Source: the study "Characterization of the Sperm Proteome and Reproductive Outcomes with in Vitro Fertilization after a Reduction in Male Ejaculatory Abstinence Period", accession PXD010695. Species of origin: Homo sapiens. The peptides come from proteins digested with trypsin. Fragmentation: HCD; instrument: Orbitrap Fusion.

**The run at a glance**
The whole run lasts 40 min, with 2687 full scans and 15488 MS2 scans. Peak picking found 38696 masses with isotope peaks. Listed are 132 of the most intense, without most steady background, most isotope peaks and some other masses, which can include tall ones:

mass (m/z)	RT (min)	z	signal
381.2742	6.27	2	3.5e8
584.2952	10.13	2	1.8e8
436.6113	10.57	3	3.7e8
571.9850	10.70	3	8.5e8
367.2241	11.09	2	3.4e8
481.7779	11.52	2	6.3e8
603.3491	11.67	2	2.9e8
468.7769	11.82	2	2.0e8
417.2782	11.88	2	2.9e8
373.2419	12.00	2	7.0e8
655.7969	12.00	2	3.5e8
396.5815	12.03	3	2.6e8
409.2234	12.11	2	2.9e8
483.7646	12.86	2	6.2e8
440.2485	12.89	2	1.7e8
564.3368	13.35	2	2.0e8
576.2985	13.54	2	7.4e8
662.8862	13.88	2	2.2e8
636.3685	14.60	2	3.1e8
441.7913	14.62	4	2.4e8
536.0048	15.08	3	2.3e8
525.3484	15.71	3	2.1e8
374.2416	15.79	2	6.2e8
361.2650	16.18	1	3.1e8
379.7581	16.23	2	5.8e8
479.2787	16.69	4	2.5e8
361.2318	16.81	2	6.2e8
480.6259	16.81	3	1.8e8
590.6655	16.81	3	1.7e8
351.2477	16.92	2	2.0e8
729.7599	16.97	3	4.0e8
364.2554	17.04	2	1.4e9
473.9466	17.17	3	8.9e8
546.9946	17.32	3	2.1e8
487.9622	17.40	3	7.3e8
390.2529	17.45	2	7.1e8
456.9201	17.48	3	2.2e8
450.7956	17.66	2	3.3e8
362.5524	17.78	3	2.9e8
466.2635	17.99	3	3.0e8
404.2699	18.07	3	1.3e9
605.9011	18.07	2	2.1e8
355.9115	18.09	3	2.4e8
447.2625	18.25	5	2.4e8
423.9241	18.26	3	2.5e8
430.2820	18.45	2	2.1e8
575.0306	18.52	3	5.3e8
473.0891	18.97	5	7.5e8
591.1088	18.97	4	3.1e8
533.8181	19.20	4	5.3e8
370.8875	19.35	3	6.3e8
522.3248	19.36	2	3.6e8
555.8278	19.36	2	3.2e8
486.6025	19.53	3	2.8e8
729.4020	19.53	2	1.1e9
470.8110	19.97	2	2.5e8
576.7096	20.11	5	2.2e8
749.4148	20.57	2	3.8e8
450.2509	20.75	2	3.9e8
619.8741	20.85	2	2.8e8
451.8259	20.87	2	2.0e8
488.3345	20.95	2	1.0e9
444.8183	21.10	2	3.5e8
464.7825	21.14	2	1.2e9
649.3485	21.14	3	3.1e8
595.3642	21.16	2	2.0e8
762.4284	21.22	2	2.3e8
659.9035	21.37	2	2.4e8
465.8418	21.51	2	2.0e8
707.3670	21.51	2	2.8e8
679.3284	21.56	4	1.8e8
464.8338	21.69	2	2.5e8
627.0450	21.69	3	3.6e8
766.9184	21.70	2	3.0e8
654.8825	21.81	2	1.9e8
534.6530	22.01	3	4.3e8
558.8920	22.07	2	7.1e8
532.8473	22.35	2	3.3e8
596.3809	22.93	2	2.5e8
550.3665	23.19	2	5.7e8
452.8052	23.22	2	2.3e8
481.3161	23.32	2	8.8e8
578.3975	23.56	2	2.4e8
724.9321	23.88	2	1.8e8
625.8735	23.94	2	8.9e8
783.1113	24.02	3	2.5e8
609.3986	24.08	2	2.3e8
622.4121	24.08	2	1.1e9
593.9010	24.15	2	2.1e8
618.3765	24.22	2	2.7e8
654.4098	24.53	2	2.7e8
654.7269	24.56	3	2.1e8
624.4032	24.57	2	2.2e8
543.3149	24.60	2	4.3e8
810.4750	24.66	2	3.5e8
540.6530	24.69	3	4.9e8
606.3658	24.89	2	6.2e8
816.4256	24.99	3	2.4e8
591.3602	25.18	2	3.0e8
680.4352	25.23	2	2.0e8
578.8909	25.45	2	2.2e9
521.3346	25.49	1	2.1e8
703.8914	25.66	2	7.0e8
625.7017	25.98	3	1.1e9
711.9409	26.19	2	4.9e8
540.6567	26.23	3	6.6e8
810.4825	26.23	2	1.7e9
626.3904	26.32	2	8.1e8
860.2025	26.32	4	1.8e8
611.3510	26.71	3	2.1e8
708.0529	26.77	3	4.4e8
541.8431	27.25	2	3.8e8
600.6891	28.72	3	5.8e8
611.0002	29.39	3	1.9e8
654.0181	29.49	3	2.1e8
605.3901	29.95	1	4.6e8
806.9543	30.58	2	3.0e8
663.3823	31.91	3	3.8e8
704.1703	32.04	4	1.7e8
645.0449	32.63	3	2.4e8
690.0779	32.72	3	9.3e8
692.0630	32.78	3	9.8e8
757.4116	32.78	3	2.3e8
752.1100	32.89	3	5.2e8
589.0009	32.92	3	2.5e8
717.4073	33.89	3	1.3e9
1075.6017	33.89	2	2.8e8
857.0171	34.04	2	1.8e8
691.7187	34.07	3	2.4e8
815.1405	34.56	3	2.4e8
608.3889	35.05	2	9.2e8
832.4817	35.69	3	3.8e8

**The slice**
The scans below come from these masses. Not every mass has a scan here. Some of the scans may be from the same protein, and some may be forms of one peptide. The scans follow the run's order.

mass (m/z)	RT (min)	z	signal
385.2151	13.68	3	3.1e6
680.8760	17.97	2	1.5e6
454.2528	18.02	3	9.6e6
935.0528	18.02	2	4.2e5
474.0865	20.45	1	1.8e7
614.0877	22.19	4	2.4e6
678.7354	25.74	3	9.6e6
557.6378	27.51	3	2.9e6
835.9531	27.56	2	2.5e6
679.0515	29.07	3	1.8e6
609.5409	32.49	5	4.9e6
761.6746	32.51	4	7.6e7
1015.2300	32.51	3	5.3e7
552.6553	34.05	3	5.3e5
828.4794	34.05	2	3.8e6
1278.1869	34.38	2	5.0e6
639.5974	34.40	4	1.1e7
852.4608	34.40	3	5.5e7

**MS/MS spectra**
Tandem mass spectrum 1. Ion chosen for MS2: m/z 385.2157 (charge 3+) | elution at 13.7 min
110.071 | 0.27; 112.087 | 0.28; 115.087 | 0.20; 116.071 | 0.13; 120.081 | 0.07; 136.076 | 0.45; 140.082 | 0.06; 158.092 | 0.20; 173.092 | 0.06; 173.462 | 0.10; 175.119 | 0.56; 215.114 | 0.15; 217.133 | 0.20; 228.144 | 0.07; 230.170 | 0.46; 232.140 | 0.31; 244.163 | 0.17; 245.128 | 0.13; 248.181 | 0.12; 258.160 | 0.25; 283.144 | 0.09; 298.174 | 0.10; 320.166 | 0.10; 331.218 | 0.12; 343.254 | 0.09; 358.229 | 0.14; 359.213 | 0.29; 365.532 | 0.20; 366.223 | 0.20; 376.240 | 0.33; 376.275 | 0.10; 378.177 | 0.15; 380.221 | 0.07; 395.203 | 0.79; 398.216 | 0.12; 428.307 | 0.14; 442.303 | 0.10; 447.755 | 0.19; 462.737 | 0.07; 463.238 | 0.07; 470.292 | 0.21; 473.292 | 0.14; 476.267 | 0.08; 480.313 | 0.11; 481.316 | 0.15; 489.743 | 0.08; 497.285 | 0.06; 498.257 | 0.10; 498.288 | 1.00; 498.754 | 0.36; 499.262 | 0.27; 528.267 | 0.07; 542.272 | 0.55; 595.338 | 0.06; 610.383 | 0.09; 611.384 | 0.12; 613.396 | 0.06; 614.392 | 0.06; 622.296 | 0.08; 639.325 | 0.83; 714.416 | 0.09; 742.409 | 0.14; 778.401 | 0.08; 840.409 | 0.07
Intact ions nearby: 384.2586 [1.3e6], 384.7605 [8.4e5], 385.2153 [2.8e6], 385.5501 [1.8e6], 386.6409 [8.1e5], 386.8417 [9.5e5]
Peptide: (+229.16)-ERPFYGR
How sure: near certain, 99%
From: Nucleoside diphosphate kinase 3 (NME3, Q13232)
Fragment matches:
m/z 175.119: y1
m/z 232.140: y2
m/z 395.203: y3
m/z 542.272: y4
m/z 639.325: y5
m/z 320.166: y5(2+)
m/z 398.216: y6(2+)
m/z 359.213: b1
m/z 258.160: b2(2+)
m/z 380.221: b4(2+)
m/z 158.092: y1-NH3
m/z 215.114: y2-NH3
m/z 378.177: y3-NH3
m/z 622.296: y5-NH3
m/z 778.401: y6-NH3
m/z 498.288: b2-NH3
m/z 595.338: b3-NH3
m/z 298.174: b3-NH3(2+)
m/z 742.409: b4-NH3
m/z 331.218: a1
m/z 217.133: internal PF-CO
m/z 245.128: internal PF
m/z 112.087: imm R-NH3
m/z 120.081: imm F
m/z 136.076: imm Y
m/z 230.170: cleaved tag

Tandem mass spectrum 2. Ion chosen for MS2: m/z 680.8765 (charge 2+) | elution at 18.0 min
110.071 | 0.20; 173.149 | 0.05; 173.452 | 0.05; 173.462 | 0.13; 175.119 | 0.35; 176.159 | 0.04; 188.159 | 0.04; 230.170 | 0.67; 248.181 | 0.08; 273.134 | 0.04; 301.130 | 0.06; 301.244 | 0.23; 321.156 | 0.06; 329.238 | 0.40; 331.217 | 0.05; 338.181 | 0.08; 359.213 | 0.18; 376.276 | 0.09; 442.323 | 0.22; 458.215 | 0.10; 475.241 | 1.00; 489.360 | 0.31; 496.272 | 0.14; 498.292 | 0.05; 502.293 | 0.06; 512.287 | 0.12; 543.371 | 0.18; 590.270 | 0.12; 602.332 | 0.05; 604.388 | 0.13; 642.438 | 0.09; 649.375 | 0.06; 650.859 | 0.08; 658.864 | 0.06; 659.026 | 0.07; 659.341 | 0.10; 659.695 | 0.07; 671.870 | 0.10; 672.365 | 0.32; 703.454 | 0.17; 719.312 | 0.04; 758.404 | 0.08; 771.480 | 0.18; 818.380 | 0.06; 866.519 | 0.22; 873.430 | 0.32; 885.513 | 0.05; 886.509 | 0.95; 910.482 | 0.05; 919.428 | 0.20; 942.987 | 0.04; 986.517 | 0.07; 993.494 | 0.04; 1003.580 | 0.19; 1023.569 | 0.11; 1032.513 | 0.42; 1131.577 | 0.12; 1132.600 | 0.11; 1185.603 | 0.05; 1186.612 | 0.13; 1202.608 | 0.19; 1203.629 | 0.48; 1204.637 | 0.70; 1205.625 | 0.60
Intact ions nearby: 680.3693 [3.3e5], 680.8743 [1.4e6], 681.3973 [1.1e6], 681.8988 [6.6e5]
Peptide: (+229.16)-VITVEDHYR
How sure: near certain, 99%
From: Transketolase-like protein 2 (TKTL2, Q9H0I9)
Fragment matches:
m/z 175.119: y1
m/z 338.181: y2
m/z 475.241: y3
m/z 590.270: y4
m/z 719.312: y5
m/z 818.380: y6
m/z 919.428: y7
m/z 1032.513: y8
m/z 329.238: b1
m/z 442.323: b2
m/z 543.371: b3
m/z 642.438: b4
m/z 771.480: b5
m/z 886.509: b6
m/z 1023.569: b7
m/z 512.287: b7(2+)
m/z 321.156: y2-NH3
m/z 458.215: y3-NH3
m/z 301.244: a1
m/z 671.870: p-H2O(2+)
m/z 672.365: p-NH3(2+)
m/z 273.134: internal HY-CO
m/z 301.130: internal HY
m/z 110.071: imm H
m/z 230.170: cleaved tag

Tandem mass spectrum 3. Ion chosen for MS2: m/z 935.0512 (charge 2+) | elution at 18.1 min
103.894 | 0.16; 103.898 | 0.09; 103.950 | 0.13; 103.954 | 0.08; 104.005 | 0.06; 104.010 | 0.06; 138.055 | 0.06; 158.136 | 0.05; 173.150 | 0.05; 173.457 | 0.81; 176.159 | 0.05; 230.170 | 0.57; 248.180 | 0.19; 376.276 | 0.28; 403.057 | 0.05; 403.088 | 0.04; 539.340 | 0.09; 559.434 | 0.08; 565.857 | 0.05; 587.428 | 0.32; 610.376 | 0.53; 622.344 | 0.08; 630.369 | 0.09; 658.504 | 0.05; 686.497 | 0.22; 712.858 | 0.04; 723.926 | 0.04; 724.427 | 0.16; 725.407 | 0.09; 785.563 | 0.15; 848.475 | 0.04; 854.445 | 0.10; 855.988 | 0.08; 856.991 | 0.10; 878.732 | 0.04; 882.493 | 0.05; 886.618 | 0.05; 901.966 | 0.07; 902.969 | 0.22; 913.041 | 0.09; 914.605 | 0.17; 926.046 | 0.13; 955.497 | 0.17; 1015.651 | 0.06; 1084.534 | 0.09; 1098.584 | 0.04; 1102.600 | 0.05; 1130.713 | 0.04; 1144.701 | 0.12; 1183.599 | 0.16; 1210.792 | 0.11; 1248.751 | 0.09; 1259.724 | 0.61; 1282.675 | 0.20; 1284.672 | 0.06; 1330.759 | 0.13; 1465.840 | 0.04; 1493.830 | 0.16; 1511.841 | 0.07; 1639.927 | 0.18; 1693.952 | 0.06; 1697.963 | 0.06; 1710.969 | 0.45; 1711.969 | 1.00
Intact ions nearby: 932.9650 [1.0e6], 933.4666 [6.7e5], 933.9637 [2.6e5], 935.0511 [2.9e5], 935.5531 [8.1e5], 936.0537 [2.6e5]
Peptide: (+229.16)-K(+229.16)VVETEDAYK(+229.16)
How sure: near certain, 99%
From: Ras-related protein Rab-35 (RAB35, Q15286)
Fragment matches:
m/z 376.276: y1
m/z 539.340: y2
m/z 610.376: y3
m/z 725.407: y4
m/z 854.445: y5
m/z 955.497: y6
m/z 1084.534: y7
m/z 1183.599: y8
m/z 1282.675: y9
m/z 587.428: b1
m/z 686.497: b2
m/z 785.563: b3
m/z 914.605: b4
m/z 1015.651: b5
m/z 1144.701: b6
m/z 1259.724: b7
m/z 630.369: b7(2+)
m/z 1330.759: b8
m/z 1493.830: b9
m/z 559.434: a1
m/z 658.504: a2
m/z 886.618: a4
m/z 926.046: p-H2O(2+)
m/z 230.170: cleaved tag

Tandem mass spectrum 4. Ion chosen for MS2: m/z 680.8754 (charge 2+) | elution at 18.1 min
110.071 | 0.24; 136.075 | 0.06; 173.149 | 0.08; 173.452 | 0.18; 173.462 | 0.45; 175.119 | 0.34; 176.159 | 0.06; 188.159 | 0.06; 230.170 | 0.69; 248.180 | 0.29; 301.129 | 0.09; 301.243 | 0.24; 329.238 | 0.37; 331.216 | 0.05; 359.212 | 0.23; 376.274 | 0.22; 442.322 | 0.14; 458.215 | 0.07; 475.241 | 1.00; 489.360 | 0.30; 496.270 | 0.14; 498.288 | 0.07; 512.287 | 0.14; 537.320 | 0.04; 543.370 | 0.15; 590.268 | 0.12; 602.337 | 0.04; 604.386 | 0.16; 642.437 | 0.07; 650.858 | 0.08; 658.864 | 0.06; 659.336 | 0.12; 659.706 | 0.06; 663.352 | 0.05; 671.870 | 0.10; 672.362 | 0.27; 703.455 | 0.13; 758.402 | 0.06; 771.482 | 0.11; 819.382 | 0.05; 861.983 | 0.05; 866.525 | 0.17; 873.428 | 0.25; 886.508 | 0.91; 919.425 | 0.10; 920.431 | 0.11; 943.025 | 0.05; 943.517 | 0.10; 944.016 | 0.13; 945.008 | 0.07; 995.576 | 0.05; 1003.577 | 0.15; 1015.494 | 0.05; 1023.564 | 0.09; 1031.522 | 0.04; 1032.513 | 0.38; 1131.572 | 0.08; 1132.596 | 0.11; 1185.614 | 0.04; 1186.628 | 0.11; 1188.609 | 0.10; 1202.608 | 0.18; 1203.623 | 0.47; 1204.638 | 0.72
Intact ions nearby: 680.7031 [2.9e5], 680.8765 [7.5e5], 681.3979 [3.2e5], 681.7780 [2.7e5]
Same precursor as scan 2 and at about the same time. Shared peaks include scan 2's b6, b7, b7(2+), y1, y3, y4, y7 and y8.
Peptide: (+229.16)-VITVEDHYR
How sure: near certain, 99%
From: Transketolase-like protein 2 (TKTL2, Q9H0I9)
Fragment matches:
m/z 175.119: y1
m/z 475.241: y3
m/z 590.268: y4
m/z 919.425: y7
m/z 1032.513: y8
m/z 329.238: b1
m/z 442.322: b2
m/z 543.370: b3
m/z 642.437: b4
m/z 771.482: b5
m/z 886.508: b6
m/z 1023.564: b7
m/z 512.287: b7(2+)
m/z 1186.628: b8
m/z 458.215: y3-NH3
m/z 301.243: a1
m/z 995.576: a7
m/z 671.870: p-H2O(2+)
m/z 672.362: p-NH3(2+)
m/z 301.129: internal HY
m/z 110.071: imm H
m/z 136.075: imm Y
m/z 230.170: cleaved tag
m/z 920.431: y7 iso1

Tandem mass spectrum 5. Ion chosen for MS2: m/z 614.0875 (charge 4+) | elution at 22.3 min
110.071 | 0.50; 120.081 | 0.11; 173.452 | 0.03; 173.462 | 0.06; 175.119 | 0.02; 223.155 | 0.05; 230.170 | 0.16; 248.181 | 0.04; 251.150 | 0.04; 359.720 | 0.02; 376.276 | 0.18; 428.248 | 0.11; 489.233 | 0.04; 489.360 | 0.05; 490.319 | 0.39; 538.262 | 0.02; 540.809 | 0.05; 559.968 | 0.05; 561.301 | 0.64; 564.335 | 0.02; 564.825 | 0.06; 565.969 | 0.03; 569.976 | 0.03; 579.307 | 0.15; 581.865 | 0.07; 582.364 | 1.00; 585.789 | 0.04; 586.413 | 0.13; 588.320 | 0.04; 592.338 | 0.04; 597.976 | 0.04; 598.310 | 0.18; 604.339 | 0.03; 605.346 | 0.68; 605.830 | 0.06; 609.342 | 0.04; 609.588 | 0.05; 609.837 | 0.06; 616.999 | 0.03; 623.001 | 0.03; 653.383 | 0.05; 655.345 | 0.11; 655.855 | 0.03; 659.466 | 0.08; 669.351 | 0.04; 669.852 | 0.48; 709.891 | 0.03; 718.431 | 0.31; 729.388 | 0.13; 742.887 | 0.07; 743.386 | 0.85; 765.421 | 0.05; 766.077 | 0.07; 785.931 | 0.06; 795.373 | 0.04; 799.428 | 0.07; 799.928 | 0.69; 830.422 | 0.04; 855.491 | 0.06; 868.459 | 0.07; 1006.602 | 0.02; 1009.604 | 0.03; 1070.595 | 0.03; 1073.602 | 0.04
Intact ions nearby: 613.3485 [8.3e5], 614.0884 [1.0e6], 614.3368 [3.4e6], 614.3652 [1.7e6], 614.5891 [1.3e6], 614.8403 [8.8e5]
Peptide: (+229.16)-NYK(+229.16)SEEEFIHIN(+0.98)NK(+229.16)
How sure: near certain, 98%
From: Lysine--tRNA ligase (KARS1, Q15046)
Fragment matches:
m/z 376.276: y1
m/z 490.319: y2
m/z 605.346: y3
m/z 718.431: y4
m/z 359.720: y4(2+)
m/z 855.491: y5
m/z 428.248: y5(2+)
m/z 540.809: b5(2+)
m/z 669.852: b7(2+)
m/z 743.386: b8(2+)
m/z 799.928: b9(2+)
m/z 868.459: b10(2+)
m/z 579.307: b10(3+)
m/z 616.999: b11(3+)
m/z 655.345: b12(3+)
m/z 588.320: y3-NH3
m/z 742.887: y10-H2O(2+)
m/z 609.588: p-H2O(4+)
m/z 609.837: p-NH3(4+)
m/z 223.155: internal IH-CO
m/z 251.150: internal IH
m/z 110.071: imm H
m/z 120.081: imm F
m/z 230.170: cleaved tag

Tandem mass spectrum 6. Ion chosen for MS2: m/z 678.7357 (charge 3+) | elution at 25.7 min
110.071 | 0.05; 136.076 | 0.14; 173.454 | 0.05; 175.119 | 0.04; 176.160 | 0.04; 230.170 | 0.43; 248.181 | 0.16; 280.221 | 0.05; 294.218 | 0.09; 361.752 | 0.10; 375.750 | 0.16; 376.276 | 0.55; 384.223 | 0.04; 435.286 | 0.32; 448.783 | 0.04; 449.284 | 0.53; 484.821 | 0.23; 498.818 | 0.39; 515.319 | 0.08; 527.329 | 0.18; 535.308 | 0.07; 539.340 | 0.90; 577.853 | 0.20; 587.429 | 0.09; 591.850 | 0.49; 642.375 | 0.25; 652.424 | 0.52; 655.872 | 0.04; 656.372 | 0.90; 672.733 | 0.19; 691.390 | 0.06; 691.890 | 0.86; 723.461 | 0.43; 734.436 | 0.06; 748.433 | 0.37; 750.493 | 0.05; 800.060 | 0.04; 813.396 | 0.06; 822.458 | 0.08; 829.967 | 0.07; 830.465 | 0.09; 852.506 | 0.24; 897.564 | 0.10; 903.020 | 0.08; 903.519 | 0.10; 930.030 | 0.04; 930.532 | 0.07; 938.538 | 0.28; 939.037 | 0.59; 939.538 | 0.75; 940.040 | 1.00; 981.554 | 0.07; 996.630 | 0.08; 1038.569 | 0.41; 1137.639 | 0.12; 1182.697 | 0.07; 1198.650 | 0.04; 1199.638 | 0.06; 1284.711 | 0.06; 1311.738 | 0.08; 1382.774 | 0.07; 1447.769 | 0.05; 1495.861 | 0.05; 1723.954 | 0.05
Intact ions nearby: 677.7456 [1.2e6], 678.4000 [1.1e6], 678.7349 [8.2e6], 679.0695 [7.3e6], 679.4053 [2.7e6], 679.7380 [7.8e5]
Peptide: (+229.16)-K(+229.16)YFVGEEALYK(+229.16)
How sure: near certain, 99%
From: Actin-related protein T2 (ACTRT2, Q8TDY3)
Fragment matches:
m/z 376.276: y1
m/z 539.340: y2
m/z 652.424: y3
m/z 723.461: y4
m/z 852.506: y5
m/z 981.554: y6
m/z 1038.569: y7
m/z 1137.639: y8
m/z 1284.711: y9
m/z 1447.769: y10
m/z 587.429: b1
m/z 294.218: b1(2+)
m/z 750.493: b2
m/z 375.750: b2(2+)
m/z 897.564: b3
m/z 449.284: b3(2+)
m/z 996.630: b4
m/z 498.818: b4(2+)
m/z 527.329: b5(2+)
m/z 1182.697: b6
m/z 591.850: b6(2+)
m/z 1311.738: b7
m/z 656.372: b7(2+)
m/z 1382.774: b8
m/z 691.890: b8(2+)
m/z 1495.861: b9
m/z 748.433: b9(2+)
m/z 829.967: b10(2+)
m/z 672.733: p-H2O(3+)
m/z 136.076: imm Y
m/z 230.170: cleaved tag
m/z 830.465: b10(2+) iso1

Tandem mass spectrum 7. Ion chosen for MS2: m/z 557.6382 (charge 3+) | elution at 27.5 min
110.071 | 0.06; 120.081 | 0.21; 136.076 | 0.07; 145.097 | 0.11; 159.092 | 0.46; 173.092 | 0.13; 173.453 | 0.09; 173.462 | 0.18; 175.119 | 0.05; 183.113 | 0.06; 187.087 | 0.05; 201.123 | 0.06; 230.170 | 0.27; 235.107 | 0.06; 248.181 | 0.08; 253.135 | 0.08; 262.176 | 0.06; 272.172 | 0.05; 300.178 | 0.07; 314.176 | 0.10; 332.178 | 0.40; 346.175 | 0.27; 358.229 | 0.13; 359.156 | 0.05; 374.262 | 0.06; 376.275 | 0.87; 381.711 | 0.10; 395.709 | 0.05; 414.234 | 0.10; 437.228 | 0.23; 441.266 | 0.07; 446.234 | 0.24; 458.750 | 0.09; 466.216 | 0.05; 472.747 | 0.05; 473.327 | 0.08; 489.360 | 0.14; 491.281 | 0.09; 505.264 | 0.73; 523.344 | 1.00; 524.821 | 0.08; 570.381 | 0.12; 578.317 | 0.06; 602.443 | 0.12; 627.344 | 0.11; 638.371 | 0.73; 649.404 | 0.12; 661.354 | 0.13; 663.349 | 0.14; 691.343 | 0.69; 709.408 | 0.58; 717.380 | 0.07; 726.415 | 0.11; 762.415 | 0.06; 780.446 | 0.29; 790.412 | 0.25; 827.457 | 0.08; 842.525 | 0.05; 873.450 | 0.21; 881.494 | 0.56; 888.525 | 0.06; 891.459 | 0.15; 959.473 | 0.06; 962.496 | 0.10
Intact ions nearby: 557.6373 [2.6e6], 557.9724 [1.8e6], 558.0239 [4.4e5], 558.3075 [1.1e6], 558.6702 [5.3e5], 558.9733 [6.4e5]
Peptide: (+229.16)-QM(+15.99)WVTAADFK(+229.16)
How sure: near certain, 99%
From: Actin-related protein T2 (ACTRT2, Q8TDY3)
Fragment matches:
m/z 376.275: y1
m/z 523.344: y2
m/z 262.176: y2(2+)
m/z 638.371: y3
m/z 709.408: y4
m/z 780.446: y5
m/z 881.494: y6
m/z 358.229: b1
m/z 505.264: b2
m/z 691.343: b3
m/z 790.412: b4
m/z 891.459: b5
m/z 962.496: b6
m/z 441.266: b2-CH4SO
m/z 627.344: b3-CH4SO
m/z 726.415: b4-CH4SO
m/z 827.457: b5-CH4SO
m/z 873.450: b5-H2O
m/z 663.349: a3
m/z 762.415: a4
m/z 145.097: internal TA-CO
m/z 173.092: internal TA
m/z 183.113: internal VT-H2O
m/z 201.123: internal VT
m/z 359.156: internal TAAD
m/z 120.081: imm F
m/z 159.092: imm W
m/z 230.170: cleaved tag

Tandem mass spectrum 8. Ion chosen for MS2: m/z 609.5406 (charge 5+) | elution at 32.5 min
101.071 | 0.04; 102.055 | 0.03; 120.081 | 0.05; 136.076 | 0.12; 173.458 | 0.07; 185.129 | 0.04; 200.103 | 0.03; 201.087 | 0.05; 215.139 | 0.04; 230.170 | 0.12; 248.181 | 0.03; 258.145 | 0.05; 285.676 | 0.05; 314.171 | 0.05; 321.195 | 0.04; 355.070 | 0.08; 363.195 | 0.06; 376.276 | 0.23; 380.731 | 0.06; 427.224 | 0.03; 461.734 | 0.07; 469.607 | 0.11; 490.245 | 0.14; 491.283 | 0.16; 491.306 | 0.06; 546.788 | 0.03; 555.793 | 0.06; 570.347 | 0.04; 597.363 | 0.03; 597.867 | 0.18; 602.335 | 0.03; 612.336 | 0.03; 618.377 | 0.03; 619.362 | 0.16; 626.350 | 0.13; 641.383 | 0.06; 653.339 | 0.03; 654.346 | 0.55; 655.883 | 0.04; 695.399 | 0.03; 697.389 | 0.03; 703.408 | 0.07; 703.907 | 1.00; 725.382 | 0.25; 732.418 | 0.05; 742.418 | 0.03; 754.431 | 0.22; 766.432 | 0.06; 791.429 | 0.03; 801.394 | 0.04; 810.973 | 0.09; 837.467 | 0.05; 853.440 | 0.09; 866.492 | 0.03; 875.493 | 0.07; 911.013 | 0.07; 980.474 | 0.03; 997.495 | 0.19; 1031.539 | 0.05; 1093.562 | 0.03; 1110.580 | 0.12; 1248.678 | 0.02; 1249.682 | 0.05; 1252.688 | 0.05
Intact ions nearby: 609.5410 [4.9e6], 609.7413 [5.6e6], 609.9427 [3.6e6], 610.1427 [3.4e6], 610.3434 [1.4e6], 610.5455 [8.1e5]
Peptide: (+229.16)-FGGYAQSGLLAEITPDK(+229.16)AFQDK(+229.16)
How sure: near certain, 99%
From: Maltose/maltodextrin-binding periplasmic protein (malE, P0AEX9, Escherichia coli)
Fragment matches:
m/z 376.276: y1
m/z 491.306: y2
m/z 619.362: y3
m/z 766.432: y4
m/z 837.467: y5
m/z 597.867: y6(2+)
m/z 703.907: y8(2+)
m/z 469.607: y8(3+)
m/z 754.431: y9(2+)
m/z 810.973: y10(2+)
m/z 875.493: y11(2+)
m/z 911.013: y12(2+)
m/z 491.283: b3
m/z 654.346: b4
m/z 725.382: b5
m/z 853.440: b6
m/z 997.495: b8
m/z 1110.580: b9
m/z 602.335: y3-NH3
m/z 695.399: y8-NH3(2+)
m/z 866.492: y11-H2O(2+)
m/z 980.474: b8-NH3
m/z 1093.562: b9-NH3
m/z 626.350: a4
m/z 697.389: a5
m/z 185.129: internal LA
m/z 200.103: internal AQ
m/z 201.087: internal AE
m/z 215.139: internal IT
m/z 258.145: internal SGL
m/z 314.171: internal LAE
m/z 570.347: internal PDK(+229.16)
m/z 641.383: internal PDK(+229.16)A
m/z 101.071: imm Q
m/z 102.055: imm E
m/z 120.081: imm F
m/z 136.076: imm Y
m/z 230.170: cleaved tag

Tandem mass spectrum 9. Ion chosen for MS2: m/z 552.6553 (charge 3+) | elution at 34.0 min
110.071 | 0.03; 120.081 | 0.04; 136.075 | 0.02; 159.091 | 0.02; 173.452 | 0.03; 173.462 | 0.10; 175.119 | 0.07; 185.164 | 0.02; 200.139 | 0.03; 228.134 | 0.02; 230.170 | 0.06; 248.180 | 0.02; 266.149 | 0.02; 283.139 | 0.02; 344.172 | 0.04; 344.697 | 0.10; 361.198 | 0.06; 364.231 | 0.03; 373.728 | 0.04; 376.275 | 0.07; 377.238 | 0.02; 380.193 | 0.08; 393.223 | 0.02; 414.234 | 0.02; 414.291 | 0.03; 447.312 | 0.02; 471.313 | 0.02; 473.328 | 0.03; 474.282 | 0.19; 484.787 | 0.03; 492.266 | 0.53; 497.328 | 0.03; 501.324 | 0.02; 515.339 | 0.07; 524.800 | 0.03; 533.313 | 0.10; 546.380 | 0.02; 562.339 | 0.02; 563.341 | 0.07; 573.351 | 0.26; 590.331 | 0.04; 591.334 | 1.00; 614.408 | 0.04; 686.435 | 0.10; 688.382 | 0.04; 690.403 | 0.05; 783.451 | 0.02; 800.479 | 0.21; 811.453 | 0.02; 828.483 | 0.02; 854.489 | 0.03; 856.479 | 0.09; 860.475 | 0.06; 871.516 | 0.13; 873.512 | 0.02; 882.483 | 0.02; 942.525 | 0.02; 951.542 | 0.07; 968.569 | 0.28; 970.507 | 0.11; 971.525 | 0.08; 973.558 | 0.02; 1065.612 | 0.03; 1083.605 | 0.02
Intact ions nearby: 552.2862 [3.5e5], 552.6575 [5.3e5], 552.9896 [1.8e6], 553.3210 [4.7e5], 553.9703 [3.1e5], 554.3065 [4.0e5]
Peptide: (+229.16)-FDVPPANLVLWR
How sure: near certain, 99%
From: Ciliary microtubule inner protein 3 (CIMIP3, X6R8D5)
Fragment matches:
m/z 175.119: y1
m/z 361.198: y2
m/z 474.282: y3
m/z 573.351: y4
m/z 686.435: y5
m/z 800.479: y6
m/z 871.516: y7
m/z 968.569: y8
m/z 484.787: y8(2+)
m/z 1065.612: y9
m/z 533.313: y9(2+)
m/z 377.238: b1
m/z 492.266: b2
m/z 591.334: b3
m/z 688.382: b4
m/z 856.479: b6
m/z 1083.605: b8
m/z 344.172: y2-NH3
m/z 783.451: y6-NH3
m/z 854.489: y7-NH3
m/z 951.542: y8-NH3
m/z 524.800: y9-NH3(2+)
m/z 563.341: a3
m/z 828.483: p(2+)
m/z 200.139: internal NL-CO
m/z 228.134: internal NL
m/z 266.149: internal PPA
m/z 283.139: internal PAN
m/z 380.193: internal PPAN
m/z 120.081: imm F
m/z 159.091: imm W
m/z 230.170: cleaved tag

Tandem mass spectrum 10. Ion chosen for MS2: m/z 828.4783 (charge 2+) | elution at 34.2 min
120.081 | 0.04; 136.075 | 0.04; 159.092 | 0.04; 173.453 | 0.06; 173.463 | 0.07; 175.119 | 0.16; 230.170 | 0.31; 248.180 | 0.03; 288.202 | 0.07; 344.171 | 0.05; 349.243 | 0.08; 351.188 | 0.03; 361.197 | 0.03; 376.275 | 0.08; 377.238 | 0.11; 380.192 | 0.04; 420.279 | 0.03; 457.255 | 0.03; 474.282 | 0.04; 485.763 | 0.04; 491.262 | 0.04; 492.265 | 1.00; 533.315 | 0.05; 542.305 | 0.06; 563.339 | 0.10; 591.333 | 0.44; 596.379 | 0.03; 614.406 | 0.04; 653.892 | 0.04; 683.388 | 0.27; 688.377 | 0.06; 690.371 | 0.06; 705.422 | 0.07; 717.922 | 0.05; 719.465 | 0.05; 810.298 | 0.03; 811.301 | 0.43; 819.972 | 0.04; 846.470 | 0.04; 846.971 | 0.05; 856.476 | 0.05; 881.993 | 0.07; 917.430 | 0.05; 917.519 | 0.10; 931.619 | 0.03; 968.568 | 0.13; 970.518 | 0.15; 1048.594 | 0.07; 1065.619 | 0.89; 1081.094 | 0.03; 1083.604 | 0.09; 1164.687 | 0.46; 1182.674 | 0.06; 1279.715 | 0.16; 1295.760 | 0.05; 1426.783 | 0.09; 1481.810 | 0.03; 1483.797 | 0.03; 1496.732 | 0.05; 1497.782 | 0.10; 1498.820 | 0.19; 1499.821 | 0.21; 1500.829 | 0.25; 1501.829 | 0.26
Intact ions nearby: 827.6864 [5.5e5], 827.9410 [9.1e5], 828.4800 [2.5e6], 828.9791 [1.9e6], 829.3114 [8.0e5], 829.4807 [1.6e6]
The same neutral mass as scan 9, at another charge and at about the same time. The peaks in common include that scan's b6, b8, y1, y2, y3, y8, y9 and y9(2+).
Peptide: (+229.16)-FDVPPANLVLWR
How sure: near certain, 99%
From: Ciliary microtubule inner protein 3 (CIMIP3, X6R8D5)
Fragment matches:
m/z 175.119: y1
m/z 361.197: y2
m/z 474.282: y3
m/z 968.568: y8
m/z 1065.619: y9
m/z 533.315: y9(2+)
m/z 1164.687: y10
m/z 1279.715: y11
m/z 377.238: b1
m/z 492.265: b2
m/z 591.333: b3
m/z 856.476: b6
m/z 970.518: b7
m/z 1083.604: b8
m/z 1182.674: b9
m/z 1295.760: b10
m/z 344.171: y2-NH3
m/z 457.255: y3-NH3
m/z 1048.594: y9-NH3
m/z 349.243: a1
m/z 563.339: a3
m/z 380.192: internal PPAN
m/z 120.081: imm F
m/z 159.092: imm W
m/z 230.170: cleaved tag

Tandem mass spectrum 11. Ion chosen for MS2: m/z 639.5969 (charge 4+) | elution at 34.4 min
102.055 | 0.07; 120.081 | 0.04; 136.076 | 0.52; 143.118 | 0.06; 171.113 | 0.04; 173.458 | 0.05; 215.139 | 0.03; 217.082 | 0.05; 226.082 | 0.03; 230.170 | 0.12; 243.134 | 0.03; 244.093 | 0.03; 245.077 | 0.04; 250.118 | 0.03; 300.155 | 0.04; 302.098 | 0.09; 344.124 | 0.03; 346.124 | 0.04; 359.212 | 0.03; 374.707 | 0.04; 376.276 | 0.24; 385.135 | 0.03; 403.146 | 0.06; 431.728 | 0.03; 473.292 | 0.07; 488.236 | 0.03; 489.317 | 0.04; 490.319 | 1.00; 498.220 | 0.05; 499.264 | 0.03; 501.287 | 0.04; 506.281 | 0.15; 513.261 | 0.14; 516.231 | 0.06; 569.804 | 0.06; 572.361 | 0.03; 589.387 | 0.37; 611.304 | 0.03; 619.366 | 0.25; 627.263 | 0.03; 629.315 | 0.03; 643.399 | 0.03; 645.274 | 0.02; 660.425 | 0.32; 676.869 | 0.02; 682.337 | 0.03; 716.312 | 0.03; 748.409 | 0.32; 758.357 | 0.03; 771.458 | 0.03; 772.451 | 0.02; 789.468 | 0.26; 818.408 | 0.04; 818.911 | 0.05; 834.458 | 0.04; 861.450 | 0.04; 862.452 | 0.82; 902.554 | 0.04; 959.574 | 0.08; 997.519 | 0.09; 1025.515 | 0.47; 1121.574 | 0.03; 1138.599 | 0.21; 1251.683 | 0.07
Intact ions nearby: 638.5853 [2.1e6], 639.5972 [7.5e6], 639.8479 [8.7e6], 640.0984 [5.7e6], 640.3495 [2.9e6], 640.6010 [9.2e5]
Peptide: (+229.16)-EFLENYLLTDEGLEAVNK(+229.16)
How sure: near certain, 99%
From: Maltose/maltodextrin-binding periplasmic protein (malE, P0AEX9, Escherichia coli)
Fragment matches:
m/z 376.276: y1
m/z 490.319: y2
m/z 589.387: y3
m/z 660.425: y4
m/z 789.468: y5
m/z 902.554: y6
m/z 959.574: y7
m/z 359.212: b1
m/z 506.281: b2
m/z 619.366: b3
m/z 748.409: b4
m/z 862.452: b5
m/z 1025.515: b6
m/z 1138.599: b7
m/z 1251.683: b8
m/z 473.292: y2-NH3
m/z 572.361: y3-NH3
m/z 643.399: y4-NH3
m/z 771.458: y5-H2O
m/z 1121.574: b7-NH3
m/z 834.458: a5
m/z 997.519: a6
m/z 143.118: internal GL-CO
m/z 171.113: internal GL
m/z 215.139: internal LT
m/z 217.082: internal TD
m/z 226.082: internal EN-H2O
m/z 243.134: internal LE
m/z 244.093: internal EN
m/z 245.077: internal DE
m/z 300.155: internal EGL
m/z 302.098: internal DEG
m/z 346.124: internal TDE
m/z 403.146: internal TDEG
m/z 102.055: imm E
m/z 120.081: imm F
m/z 136.076: imm Y
m/z 230.170: cleaved tag

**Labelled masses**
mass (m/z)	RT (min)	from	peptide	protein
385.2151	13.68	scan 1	(+229.16)-ERPFYGR	NME3
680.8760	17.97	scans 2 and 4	(+229.16)-VITVEDHYR	TKTL2
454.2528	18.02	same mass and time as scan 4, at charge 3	(+229.16)-VITVEDHYR	TKTL2
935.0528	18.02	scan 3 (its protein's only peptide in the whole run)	(+229.16)-K(+229.16)VVETEDAYK(+229.16)	RAB35 (rests on one peptide)
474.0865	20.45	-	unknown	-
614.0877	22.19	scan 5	(+229.16)-NYK(+229.16)SEEEFIHIN(+0.98)NK(+229.16)	KARS1
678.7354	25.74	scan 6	(+229.16)-K(+229.16)YFVGEEALYK(+229.16)	ACTRT2
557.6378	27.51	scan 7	(+229.16)-QM(+15.99)WVTAADFK(+229.16)	ACTRT2
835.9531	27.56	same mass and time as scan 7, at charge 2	(+229.16)-QM(+15.99)WVTAADFK(+229.16)	ACTRT2
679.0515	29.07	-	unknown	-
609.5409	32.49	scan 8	(+229.16)-FGGYAQSGLLAEITPDK(+229.16)AFQDK(+229.16)	malE
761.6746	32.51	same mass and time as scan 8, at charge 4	(+229.16)-FGGYAQSGLLAEITPDK(+229.16)AFQDK(+229.16)	malE
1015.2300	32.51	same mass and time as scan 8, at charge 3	(+229.16)-FGGYAQSGLLAEITPDK(+229.16)AFQDK(+229.16)	malE
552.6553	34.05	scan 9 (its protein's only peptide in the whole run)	(+229.16)-FDVPPANLVLWR	CIMIP3 (rests on one peptide)
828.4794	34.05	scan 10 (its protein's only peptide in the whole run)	(+229.16)-FDVPPANLVLWR	CIMIP3 (rests on one peptide)
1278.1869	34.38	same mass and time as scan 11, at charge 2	(+229.16)-EFLENYLLTDEGLEAVNK(+229.16)	malE
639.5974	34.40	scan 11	(+229.16)-EFLENYLLTDEGLEAVNK(+229.16)	malE
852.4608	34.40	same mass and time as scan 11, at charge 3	(+229.16)-EFLENYLLTDEGLEAVNK(+229.16)	malE

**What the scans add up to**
- Scans 6 and 7: 2 peptides of Actin-related protein T2 (ACTRT2, Q8TDY3). These scans cover residues 55-65 and 356-365 of its 377 residues.
- Scans 8 and 11: 2 peptides of Maltose/maltodextrin-binding periplasmic protein (malE, P0AEX9, Escherichia coli). These scans cover residues 93-114 and 304-321 of its 396 residues.